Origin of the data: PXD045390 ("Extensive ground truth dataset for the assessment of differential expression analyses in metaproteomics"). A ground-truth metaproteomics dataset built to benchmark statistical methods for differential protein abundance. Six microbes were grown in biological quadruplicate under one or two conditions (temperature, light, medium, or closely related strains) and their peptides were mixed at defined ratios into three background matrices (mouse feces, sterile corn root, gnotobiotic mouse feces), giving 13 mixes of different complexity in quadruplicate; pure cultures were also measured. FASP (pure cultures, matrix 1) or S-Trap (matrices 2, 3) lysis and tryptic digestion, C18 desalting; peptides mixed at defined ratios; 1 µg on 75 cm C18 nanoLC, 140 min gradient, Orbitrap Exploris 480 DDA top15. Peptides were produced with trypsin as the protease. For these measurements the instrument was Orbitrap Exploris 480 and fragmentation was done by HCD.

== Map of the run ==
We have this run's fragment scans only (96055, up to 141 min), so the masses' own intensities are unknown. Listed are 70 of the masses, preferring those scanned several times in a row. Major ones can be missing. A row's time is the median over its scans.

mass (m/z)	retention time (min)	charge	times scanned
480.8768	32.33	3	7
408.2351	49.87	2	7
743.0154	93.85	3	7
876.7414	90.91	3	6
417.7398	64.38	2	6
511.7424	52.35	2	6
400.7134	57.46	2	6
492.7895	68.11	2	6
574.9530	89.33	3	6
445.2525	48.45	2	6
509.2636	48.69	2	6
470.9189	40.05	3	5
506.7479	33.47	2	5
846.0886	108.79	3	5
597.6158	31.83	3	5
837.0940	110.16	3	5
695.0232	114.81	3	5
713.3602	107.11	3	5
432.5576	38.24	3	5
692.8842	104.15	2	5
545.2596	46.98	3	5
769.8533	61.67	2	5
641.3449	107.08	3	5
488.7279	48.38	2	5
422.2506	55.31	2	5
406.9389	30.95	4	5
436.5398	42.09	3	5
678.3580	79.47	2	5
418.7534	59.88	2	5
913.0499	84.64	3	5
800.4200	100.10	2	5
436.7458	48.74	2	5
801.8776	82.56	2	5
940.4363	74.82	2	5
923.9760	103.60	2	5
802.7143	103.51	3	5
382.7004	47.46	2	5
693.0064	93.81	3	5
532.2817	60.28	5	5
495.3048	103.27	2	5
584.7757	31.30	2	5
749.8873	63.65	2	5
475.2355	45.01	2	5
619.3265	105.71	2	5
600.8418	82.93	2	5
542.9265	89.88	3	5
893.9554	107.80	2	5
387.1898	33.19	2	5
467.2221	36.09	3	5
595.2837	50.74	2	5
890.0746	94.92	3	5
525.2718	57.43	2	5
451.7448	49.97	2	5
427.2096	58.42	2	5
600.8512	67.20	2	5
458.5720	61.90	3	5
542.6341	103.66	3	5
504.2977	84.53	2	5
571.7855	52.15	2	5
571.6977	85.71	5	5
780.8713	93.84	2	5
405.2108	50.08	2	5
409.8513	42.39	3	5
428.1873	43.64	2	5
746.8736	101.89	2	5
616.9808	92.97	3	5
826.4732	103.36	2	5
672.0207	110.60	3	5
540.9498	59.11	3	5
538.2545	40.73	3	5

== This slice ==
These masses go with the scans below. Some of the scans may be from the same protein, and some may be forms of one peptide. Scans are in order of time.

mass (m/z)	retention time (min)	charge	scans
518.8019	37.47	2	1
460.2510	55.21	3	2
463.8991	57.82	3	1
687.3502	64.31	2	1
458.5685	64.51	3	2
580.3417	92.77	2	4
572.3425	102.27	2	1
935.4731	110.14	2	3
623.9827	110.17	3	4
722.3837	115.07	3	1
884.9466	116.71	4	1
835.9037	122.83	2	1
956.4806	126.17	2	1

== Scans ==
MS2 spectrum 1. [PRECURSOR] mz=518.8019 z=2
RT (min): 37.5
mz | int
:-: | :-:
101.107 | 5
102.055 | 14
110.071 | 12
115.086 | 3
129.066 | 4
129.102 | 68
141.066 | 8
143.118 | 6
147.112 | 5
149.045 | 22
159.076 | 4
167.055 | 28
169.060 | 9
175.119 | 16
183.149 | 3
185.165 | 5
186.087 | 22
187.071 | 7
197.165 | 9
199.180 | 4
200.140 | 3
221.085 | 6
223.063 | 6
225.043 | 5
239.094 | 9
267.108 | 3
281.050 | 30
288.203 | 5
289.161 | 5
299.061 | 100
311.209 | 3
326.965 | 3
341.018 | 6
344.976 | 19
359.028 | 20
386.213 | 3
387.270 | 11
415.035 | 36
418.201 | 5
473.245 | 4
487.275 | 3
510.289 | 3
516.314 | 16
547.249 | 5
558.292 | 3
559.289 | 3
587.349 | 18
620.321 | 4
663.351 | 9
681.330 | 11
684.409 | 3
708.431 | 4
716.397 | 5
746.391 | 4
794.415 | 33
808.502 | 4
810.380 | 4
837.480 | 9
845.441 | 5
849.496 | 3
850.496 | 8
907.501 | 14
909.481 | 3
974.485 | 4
Possible sequences: {"KIINQYTR with an M+1 precursor": 0.80}
Source protein: Protein translocase subunit SecY (secY, Q1MIC1, Rhizobium johnstonii), if the peptide is right
Annotation:
mz,ion
794.415,y6
175.119,y1
907.501,y7
681.330,y5
101.107,a1

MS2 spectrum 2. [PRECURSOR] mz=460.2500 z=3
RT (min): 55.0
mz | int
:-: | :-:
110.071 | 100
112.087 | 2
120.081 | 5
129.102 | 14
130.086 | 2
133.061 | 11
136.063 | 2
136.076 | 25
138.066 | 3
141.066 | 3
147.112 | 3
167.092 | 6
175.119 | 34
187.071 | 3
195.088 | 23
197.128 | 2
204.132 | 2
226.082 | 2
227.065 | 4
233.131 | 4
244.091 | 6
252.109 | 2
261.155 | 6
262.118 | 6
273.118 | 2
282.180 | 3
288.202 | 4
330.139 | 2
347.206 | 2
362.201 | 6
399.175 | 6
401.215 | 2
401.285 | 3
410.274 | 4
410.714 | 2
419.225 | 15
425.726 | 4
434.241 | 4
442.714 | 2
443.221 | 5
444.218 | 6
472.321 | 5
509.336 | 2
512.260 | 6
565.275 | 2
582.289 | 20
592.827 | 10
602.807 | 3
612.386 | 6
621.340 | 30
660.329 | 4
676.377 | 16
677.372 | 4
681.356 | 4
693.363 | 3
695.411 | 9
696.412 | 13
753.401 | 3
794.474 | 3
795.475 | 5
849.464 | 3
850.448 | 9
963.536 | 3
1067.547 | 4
Possible sequences: {"HGGFIPGIRPGDR": 0.99}
Source protein: Protein translocase subunit SecY (secY, Q1MIC1, Rhizobium johnstonii)
Annotation:
mz,ion
110.071,imm(H)
175.119,y1
621.340,y12^2
195.088,b2
592.827,y11^2
850.448,y8-NH3
512.260,b5
399.175,b4
167.092,a2
444.218,y4
262.118,int GGF
120.081,imm(F)
425.726,y8-NH3^2
434.241,y8^2
602.807,b12^2
753.401,y7-NH3
963.536,y9-NH3
849.464,y8-H2O
112.087,imm(R-NH3)
252.109,b3
273.118,y2-NH3
330.139,y3-NH3

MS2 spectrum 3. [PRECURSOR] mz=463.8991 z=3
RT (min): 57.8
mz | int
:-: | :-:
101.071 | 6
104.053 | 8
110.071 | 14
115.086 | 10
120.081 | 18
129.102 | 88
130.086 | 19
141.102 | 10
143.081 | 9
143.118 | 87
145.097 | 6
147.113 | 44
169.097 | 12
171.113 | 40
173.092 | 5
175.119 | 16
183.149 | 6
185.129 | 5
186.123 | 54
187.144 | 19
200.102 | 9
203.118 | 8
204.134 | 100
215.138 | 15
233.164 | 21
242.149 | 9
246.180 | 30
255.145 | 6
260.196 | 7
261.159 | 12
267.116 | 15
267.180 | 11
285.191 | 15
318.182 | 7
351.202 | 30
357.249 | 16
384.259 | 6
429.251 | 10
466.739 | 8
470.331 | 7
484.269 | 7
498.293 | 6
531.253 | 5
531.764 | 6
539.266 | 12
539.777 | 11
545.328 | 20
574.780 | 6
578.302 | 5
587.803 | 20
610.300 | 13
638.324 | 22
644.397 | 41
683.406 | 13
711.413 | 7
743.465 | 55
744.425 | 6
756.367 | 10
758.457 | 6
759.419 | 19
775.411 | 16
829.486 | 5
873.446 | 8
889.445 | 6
Possible sequences: {"M(+15.99)FQGDTSHLPLK": 0.85}
Source protein: Protein translocase subunit SecY (secY, Q1MIC1, Rhizobium johnstonii)
Annotation:
mz,ion
129.102,y1-H2O
147.113,y1
130.086,y1-NH3
120.081,imm(F)
357.249,y3
267.116,a2
110.071,imm(H)
539.777,y10-NH3^2
104.053,imm(M)
260.196,y2
470.331,y4
101.071,imm(Q)

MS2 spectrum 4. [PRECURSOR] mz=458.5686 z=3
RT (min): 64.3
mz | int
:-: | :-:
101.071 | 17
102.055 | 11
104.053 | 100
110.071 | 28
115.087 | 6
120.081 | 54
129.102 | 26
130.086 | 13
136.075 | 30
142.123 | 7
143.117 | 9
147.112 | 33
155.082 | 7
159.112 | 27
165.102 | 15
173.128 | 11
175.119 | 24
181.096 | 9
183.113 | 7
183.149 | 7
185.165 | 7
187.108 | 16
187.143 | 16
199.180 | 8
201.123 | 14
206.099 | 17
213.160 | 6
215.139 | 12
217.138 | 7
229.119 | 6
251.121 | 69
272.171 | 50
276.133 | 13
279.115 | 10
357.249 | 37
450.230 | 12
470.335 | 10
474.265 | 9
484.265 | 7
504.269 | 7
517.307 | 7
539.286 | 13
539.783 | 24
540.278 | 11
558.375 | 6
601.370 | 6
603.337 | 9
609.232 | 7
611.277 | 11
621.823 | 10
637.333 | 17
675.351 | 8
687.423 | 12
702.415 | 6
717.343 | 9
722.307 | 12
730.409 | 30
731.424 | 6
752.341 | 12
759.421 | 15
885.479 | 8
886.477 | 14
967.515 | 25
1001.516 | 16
Compared with scan 3, this peptide measures about 15.99 Da lighter. Recurring here: that scan's y1, y3 and y4.
Possible sequences: {"MFQGDTSHLPLK": 0.99}
Source protein: Protein translocase subunit SecY (secY, Q1MIC1, Rhizobium johnstonii)
Annotation:
mz,ion
104.053,imm(M)
251.121,a2
120.081,imm(F)
357.249,y3
147.112,y1
110.071,imm(H)
129.102,y1-H2O
967.515,y9
539.783,y10-NH3^2
101.071,imm(Q)
130.086,y1-NH3
276.133,int FQ
539.286,y10-H2O^2
621.823,y11^2
279.115,b2
470.335,y4
484.265,y9^2

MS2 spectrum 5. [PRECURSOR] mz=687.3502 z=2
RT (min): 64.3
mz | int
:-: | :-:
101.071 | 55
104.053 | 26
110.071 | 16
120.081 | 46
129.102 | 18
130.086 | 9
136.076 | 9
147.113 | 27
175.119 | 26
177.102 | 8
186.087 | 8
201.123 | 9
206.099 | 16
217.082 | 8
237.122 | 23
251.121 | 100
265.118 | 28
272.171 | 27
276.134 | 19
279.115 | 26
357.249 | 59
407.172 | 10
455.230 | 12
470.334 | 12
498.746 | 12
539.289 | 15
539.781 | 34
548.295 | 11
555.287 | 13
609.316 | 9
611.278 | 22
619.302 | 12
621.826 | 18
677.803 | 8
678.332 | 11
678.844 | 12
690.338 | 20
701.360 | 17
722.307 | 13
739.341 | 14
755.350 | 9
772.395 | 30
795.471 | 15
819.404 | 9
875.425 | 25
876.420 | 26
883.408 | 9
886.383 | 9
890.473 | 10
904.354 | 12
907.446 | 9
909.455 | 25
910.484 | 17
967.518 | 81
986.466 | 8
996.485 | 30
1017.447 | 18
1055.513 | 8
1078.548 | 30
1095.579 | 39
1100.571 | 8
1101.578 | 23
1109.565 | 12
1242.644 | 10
The same neutral mass as scan 4, in a different charge state and at about the same time. The peaks in common include scan 4's b2, y1, y3, y4, y9 and y11^2.
Possible sequences: {"MFQGDTSHLPLK": 0.99}
Source protein: Protein translocase subunit SecY (secY, Q1MIC1, Rhizobium johnstonii)
Annotation:
mz,ion
251.121,a2
967.518,y9
357.249,y3
101.071,imm(Q)
120.081,imm(F)
1095.579,y10
539.781,y10-NH3^2
1078.548,y10-NH3
147.113,y1
104.053,imm(M)
279.115,b2
276.134,int FQ
1017.447,b9
129.102,y1-H2O
621.826,y11^2
110.071,imm(H)
539.289,y10-H2O^2
795.471,y7
470.334,y4
904.354,b8
548.295,y10^2
1242.644,y11
407.172,b3
130.086,y1-NH3
217.082,int DT
186.087,int QG
Likely interfering peptide: IMVHQPSGGFQGQASDIER [z=3] - y1 175.119, b5 609.316, y5 619.302, y6 690.338, y8 875.425, b9 907.446

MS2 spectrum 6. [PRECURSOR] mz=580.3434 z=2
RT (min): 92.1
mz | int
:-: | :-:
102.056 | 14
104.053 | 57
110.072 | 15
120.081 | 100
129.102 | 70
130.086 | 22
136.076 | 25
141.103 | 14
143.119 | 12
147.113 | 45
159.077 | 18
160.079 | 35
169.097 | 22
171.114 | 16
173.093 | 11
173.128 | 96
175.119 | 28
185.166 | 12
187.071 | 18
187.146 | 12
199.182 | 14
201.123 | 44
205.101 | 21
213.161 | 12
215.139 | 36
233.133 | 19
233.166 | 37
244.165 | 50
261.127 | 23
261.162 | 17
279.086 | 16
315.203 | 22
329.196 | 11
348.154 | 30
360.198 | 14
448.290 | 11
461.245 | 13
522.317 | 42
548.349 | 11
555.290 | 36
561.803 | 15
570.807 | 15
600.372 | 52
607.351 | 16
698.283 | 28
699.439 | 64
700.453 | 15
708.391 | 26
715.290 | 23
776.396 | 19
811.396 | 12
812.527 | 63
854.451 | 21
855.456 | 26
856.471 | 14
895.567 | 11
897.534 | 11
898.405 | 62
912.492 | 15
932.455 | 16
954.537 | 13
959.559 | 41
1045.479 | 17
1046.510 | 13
Possible sequences: {"SLM(+15.99)LVTALAPK": 0.99}
Source protein: Fumarate hydratase class II (fumC, Q1MFT3, Rhizobium johnstonii)
Annotation:
mz,ion
173.128,a2
129.102,y1-H2O
699.439,y7
812.527,y8
104.053,imm(M)
600.372,y6
244.165,y2
147.113,y1
201.123,b2
959.559,y9
315.203,y3
130.086,y1-NH3
360.198,int M(+15.99)LV
461.245,b4
895.567,y9-CH4SO

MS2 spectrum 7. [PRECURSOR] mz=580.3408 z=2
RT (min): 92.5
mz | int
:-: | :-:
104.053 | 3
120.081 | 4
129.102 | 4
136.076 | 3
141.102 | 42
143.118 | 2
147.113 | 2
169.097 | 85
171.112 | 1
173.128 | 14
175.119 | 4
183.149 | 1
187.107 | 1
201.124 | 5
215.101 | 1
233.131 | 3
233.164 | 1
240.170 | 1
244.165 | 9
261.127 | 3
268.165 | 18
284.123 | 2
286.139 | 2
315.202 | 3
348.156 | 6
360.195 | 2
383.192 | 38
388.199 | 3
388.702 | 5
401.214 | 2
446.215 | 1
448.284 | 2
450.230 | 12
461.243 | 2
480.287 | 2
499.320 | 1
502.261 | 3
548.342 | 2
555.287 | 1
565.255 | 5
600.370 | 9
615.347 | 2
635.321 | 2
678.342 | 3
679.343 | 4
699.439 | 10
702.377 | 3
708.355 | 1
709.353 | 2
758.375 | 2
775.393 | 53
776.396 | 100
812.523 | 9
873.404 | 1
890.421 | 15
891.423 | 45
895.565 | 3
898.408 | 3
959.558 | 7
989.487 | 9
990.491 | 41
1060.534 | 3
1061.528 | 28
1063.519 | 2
Same precursor as scan 6 and at about the same time. The peaks in common include that scan's b4, y1, y2, y3, y6, y7, y8 and y9.
Possible sequences: {"SLM(+15.99)LVTALAPK": 0.90}
Source protein: Fumarate hydratase class II (fumC, Q1MFT3, Rhizobium johnstonii)
Annotation:
mz,ion
173.128,a2
699.439,y7
812.523,y8
600.370,y6
244.165,y2
959.558,y9
348.156,b3
201.124,b2
129.102,y1-H2O
104.053,imm(M)
315.202,y3
895.565,y9-CH4SO
147.113,y1
461.243,b4
448.284,y9-CH4SO^2
548.342,p-CH4SO^2
480.287,y9^2
499.320,y5
Likely interfering peptide: KFDMIVSSMSITPER [z=3] - y1 175.119, y3 401.214, y4 502.261, y5 615.347, b5 635.321, y6 702.377

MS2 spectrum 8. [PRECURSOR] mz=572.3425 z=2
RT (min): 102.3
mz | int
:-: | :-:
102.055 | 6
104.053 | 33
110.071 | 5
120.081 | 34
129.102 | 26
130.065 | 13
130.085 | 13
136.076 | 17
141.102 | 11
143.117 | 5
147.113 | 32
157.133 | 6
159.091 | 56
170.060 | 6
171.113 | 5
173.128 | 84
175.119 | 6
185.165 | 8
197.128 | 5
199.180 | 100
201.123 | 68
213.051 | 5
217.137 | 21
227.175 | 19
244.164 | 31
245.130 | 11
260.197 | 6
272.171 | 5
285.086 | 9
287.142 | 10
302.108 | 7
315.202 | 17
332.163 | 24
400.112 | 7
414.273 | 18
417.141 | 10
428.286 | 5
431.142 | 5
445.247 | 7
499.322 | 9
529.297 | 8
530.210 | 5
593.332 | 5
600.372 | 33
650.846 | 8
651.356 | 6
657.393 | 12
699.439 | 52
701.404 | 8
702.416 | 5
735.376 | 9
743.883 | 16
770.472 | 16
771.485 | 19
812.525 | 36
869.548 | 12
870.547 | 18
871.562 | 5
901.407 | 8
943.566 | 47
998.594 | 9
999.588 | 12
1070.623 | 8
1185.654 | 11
Against scan 7, this peptide measures about 16.00 Da lighter. The peaks in common include scan 7's b2, y1, y2, y3, y5, y6, y7 and y8. Shifted by that mass: that scan's b3 to 332.163, b4 to 445.247, y9 to 943.566.
Possible sequences: {"SLMLVTALAPK": 0.99}
Source protein: Fumarate hydratase class II (fumC, Q1MFT3, Rhizobium johnstonii)
Annotation:
mz,ion
173.128,a2
201.123,b2
699.439,y7
943.566,y9
812.525,y8
104.053,imm(M)
600.372,y6
147.113,y1
244.164,y2
129.102,y1-H2O
332.163,b3
217.137,int LM-CO
315.202,y3
130.085,y1-NH3
245.130,int LM
499.322,y5
445.247,b4
428.286,y4
Likely interfering peptide: LLWDDAEVIKDGPIK [z=3] - b2 227.175, y2 260.197, y4 414.273, y5 529.297, y6 657.393, y7 770.472, y8 869.548

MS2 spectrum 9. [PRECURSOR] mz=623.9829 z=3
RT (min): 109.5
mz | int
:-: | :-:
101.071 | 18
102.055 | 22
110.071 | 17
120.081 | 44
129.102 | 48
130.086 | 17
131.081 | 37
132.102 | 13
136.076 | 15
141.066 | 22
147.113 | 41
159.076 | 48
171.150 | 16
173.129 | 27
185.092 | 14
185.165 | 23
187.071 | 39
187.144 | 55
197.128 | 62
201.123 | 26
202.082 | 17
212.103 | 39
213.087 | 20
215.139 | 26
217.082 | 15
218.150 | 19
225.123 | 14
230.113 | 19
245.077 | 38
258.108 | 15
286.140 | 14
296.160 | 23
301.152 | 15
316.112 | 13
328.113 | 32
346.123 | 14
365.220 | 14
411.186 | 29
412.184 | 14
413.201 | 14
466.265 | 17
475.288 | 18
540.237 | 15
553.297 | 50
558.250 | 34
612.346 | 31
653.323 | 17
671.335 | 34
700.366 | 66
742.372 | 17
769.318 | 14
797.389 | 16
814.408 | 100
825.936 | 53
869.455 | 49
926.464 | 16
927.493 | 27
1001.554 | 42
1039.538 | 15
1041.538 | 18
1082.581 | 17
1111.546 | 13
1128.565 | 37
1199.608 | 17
Possible sequences: {"ASAAEQLASNLNFSTFAK": 0.99}
Source protein: Protein translocase subunit SecY (secY, Q1MIC1, Rhizobium johnstonii)
Annotation:
mz,ion
814.408,y7
700.366,y6
553.297,y5
159.076,b2
129.102,y1-H2O
120.081,imm(F)
147.113,y1
212.103,b3-H2O
1128.565,y10
131.081,a2
671.335,b7
558.250,b6
927.493,y8
201.123,y2-NH3
141.066,b2-H2O
102.055,imm(E)
218.150,y2
230.113,b3
101.071,imm(Q)
1041.538,y9
466.265,y4
202.082,int SN
1199.608,y11
653.323,b7-H2O
742.372,b8
130.086,y1-NH3
797.389,y7-NH3
540.237,b6-H2O
301.152,b4
258.108,int EQ
365.220,y3
412.184,b5-H2O
225.123,y4-NH3^2
1111.546,y10-NH3

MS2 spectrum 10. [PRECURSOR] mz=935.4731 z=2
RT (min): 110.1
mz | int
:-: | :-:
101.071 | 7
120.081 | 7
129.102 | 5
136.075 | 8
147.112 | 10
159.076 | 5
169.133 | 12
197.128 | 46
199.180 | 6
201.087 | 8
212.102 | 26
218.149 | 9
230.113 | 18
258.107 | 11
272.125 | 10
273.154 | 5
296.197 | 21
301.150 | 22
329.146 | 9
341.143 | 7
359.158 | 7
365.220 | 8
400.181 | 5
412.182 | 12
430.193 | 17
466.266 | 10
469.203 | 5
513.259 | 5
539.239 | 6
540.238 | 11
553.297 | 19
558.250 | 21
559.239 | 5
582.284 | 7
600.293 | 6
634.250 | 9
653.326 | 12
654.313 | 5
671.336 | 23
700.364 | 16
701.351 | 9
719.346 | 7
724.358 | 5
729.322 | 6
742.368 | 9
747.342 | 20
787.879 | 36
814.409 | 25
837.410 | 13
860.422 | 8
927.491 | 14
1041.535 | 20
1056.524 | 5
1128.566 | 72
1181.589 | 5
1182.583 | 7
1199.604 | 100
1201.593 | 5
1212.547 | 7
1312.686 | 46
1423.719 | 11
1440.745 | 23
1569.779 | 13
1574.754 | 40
The same neutral mass as scan 9, in a different charge state. Recurring here: scan 9's y4, y5, y6, y7, y8, y9, y10 and y11.
Possible sequences: {"ASAAEQLASNLNFSTFAK": 0.99}
Source protein: Protein translocase subunit SecY (secY, Q1MIC1, Rhizobium johnstonii)
Annotation:
mz,ion
1199.604,y11
1128.566,y10
1312.686,y12
212.102,b3-H2O
814.409,y7
1440.745,y13
671.336,b7
301.150,b4
558.250,b6
1041.535,y9
553.297,y5
230.113,b3
430.193,b5
700.364,y6
927.491,y8
1569.779,y14
412.182,b5-H2O
653.326,b7-H2O
540.238,b6-H2O
1423.719,y13-NH3
258.107,int EQ
466.266,y4
147.112,y1
272.125,int AAE
218.149,y2
329.146,int AEQ
742.368,b8
201.087,int AE
365.220,y3
120.081,imm(F)
1182.583,y11-NH3
359.158,int SAAE
101.071,imm(Q)
724.358,b8-H2O
273.154,a4
159.076,b2
1181.589,y11-H2O
400.181,int AAEQ
654.313,b7-NH3
129.102,y1-H2O
1056.524,b11

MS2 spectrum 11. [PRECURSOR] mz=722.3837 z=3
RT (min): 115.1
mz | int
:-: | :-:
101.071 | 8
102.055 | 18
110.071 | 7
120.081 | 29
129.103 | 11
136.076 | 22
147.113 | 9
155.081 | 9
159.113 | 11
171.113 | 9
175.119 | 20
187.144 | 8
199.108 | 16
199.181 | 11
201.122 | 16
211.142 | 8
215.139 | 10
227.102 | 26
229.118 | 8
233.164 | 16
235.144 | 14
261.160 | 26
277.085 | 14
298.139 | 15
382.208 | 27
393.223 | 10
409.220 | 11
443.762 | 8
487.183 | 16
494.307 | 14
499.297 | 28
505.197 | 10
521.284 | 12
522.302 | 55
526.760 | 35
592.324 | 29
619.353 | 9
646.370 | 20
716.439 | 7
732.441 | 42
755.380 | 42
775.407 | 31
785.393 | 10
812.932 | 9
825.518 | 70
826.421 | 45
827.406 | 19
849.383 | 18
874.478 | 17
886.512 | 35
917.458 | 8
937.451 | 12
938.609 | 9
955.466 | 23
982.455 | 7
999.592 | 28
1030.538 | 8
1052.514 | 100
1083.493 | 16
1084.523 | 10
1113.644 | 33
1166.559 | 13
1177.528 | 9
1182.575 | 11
Possible sequences: {"LGTHIPLPGLNPEAYAQAFR": 0.90}
Source protein: Protein translocase subunit SecY (secY, Q1MIC1, Rhizobium johnstonii)
Annotation:
mz,ion
1052.514,y9
522.302,b5
826.421,y7
732.441,b7
755.380,y6
526.760,y9^2
886.512,b9
1113.644,b11
120.081,imm(F)
592.324,y5
999.592,b10
382.208,int PGLN
227.102,int PE
955.466,y8
136.076,imm(Y)
175.119,y1
102.055,imm(E)
199.108,int PE-CO
298.139,int PEA
494.307,a5
1166.559,y10
937.451,y8-H2O
521.284,y4
409.220,b4
393.223,y3
171.113,b2
155.081,int PG
619.353,b6
443.762,b9^2
101.071,imm(Q)
211.142,int IP
110.071,imm(H)
Likely interfering peptide: VYGLDNVQAGEM(+15.99)VEFPGGIR [z=3] - y5 499.297, y6 646.370, y7 775.407, y8 874.478

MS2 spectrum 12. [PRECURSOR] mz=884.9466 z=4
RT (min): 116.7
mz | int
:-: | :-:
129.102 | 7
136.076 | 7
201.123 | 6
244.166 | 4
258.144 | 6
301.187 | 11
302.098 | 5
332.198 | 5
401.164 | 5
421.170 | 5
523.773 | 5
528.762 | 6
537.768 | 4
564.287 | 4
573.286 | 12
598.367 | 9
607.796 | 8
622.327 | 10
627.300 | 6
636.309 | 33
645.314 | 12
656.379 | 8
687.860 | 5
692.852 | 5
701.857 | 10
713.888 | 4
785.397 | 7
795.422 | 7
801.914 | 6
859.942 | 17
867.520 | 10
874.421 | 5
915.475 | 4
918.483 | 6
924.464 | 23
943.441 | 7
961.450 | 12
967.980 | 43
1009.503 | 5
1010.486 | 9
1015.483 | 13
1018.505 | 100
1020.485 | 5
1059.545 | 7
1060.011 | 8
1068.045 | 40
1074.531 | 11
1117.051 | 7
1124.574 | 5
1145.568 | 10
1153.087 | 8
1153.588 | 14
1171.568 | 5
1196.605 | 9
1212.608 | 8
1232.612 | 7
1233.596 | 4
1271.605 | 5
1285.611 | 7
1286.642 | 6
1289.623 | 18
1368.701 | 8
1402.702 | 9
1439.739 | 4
Possible sequences: {"N(+0.98)GTTLKEESLASGLVTSEEYDAIVRPETMIGPK": 0.95}
Source protein: Fumarate hydratase class II (fumC, Q1MFT3, Rhizobium johnstonii)
Annotation:
mz,ion
1018.505,y18^2
967.980,y17^2
1068.045,y19^2
636.309,b13-H2O^2
924.464,y16^2
1289.623,b13
859.942,y15^2
1153.588,y21^2 isotope
961.450,b9
645.314,b13^2
573.286,b11^2
1074.531,b10
301.187,y3
1145.568,b11
701.857,b14^2
1196.605,y22^2
1402.702,b14
1153.087,y21^2
656.379,y12^2
607.796,b12-H2O^2
795.422,y14^2
136.076,imm(Y)
129.102,y1-H2O
1232.612,b12
943.441,b9-H2O
801.914,b16^2
201.123,int SL
528.762,b10-H2O^2
258.144,int KE
1271.605,b13-H2O
1124.574,y20^2
874.421,b8
1009.503,y18-H2O^2
692.852,b14-H2O^2
713.888,y13^2
564.287,b11-H2O^2
537.768,b10^2
244.166,y2

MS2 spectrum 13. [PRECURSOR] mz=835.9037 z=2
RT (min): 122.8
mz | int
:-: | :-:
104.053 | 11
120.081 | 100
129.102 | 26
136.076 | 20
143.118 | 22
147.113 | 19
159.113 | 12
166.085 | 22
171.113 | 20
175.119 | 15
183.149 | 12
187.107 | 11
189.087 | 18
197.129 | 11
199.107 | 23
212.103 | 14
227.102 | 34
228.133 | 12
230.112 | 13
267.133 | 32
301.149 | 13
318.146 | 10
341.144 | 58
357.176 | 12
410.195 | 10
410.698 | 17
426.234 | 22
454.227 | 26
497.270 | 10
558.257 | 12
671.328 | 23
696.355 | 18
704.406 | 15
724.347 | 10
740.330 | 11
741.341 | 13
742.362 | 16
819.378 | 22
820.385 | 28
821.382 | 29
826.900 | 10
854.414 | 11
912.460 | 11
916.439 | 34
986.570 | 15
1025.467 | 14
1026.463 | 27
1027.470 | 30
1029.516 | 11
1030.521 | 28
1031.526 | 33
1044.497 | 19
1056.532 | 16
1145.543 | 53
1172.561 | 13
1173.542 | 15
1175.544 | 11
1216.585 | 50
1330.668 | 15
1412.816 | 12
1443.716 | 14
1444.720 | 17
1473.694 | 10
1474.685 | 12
Compared with scan 9, this peptide measures about 199.13 Da lighter. The peaks in common include scan 9's b3, b4, b6, b7 and b8. Moved by the same mass: that scan's y3 to 166.085 (y1 here), y4 to 267.133 (y2 here).
Possible sequences: {"ASAAEQLASNLNFSTF": 0.99}
Source protein: Protein translocase subunit SecY (secY, Q1MIC1, Rhizobium johnstonii)
Annotation:
mz,ion
120.081,imm(F)
267.133,y2
671.328,b7
166.085,y1
1056.532,b11
742.362,b8
212.103,b3-H2O
301.149,b4
230.112,b3
558.257,b6
724.347,b8-H2O
826.900,p-H2O^2

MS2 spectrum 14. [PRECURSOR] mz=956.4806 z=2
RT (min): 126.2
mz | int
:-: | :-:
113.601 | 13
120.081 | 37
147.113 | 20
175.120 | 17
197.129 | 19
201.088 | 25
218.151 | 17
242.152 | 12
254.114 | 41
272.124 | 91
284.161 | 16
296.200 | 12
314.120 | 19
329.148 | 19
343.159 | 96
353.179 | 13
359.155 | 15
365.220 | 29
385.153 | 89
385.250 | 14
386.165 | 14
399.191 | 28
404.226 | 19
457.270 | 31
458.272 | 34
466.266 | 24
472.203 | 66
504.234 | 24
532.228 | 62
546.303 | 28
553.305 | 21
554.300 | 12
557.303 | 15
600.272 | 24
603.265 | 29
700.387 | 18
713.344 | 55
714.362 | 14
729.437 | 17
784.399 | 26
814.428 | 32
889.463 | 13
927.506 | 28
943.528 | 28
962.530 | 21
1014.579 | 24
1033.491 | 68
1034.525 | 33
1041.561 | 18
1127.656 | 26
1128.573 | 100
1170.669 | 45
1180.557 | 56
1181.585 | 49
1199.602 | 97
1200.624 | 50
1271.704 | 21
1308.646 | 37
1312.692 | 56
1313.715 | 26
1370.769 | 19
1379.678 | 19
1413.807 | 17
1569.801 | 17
Against scan 10, this peptide measures about 42.01 Da heavier. Recurring here: scan 10's y3, y4, y5, y8, y10, y11, y12 and y14. Shifted by that mass: that scan's b2 to 201.088, b3 to 272.124, b4 to 343.159, b5 to 472.203, b6 to 600.272.
Possible sequences: {"(+42.01)-ASAAEQLASNLNFSTFAK": 0.99}
Source protein: Protein translocase subunit SecY (secY, Q1MIC1, Rhizobium johnstonii)
Annotation:
mz,ion
1128.573,y10
1199.602,y11
343.159,b4
272.124,b3
472.203,b5
1312.692,y12
713.344,b7
1181.585,y11-H2O
254.114,b3-H2O
120.081,imm(F)
365.220,y3
927.506,y8
784.399,b8
201.088,b2
600.272,b6
466.266,y4
553.305,y5
147.113,y1
329.148,int AEQ
218.151,y2
1569.801,y14
359.155,int SAAE
242.152,int QL

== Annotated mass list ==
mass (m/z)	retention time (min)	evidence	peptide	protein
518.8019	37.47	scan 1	KIINQYTR with an M+1 precursor (uncertain)	secY, if the peptide is right
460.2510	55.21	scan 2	HGGFIPGIRPGDR	secY
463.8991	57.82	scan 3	M(+15.99)FQGDTSHLPLK	secY
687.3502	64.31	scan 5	MFQGDTSHLPLK	secY
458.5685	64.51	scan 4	MFQGDTSHLPLK	secY
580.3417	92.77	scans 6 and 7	SLM(+15.99)LVTALAPK	fumC
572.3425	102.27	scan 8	SLMLVTALAPK	fumC
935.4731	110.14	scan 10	ASAAEQLASNLNFSTFAK	secY
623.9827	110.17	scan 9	ASAAEQLASNLNFSTFAK	secY
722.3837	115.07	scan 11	LGTHIPLPGLNPEAYAQAFR	secY
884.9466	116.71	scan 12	N(+0.98)GTTLKEESLASGLVTSEEYDAIVRPETMIGPK	fumC
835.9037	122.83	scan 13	ASAAEQLASNLNFSTF	secY
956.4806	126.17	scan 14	(+42.01)-ASAAEQLASNLNFSTFAK	secY

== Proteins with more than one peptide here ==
- Scans 2, 3, 4, 5, 9, 10, 11, 13 and 14: 5 peptides of Protein translocase subunit SecY (secY, Q1MIC1, Rhizobium johnstonii). These scans cover residues 2-19, 39-58, 258-269 and 350-362 of its 446 residues. Scan 1 may belong here too.
- Scans 6, 7, 8 and 12: 2 peptides of Fumarate hydratase class II (fumC, Q1MFT3, Rhizobium johnstonii). These scans cover residues 405-415 and 431-463 of its 463 residues.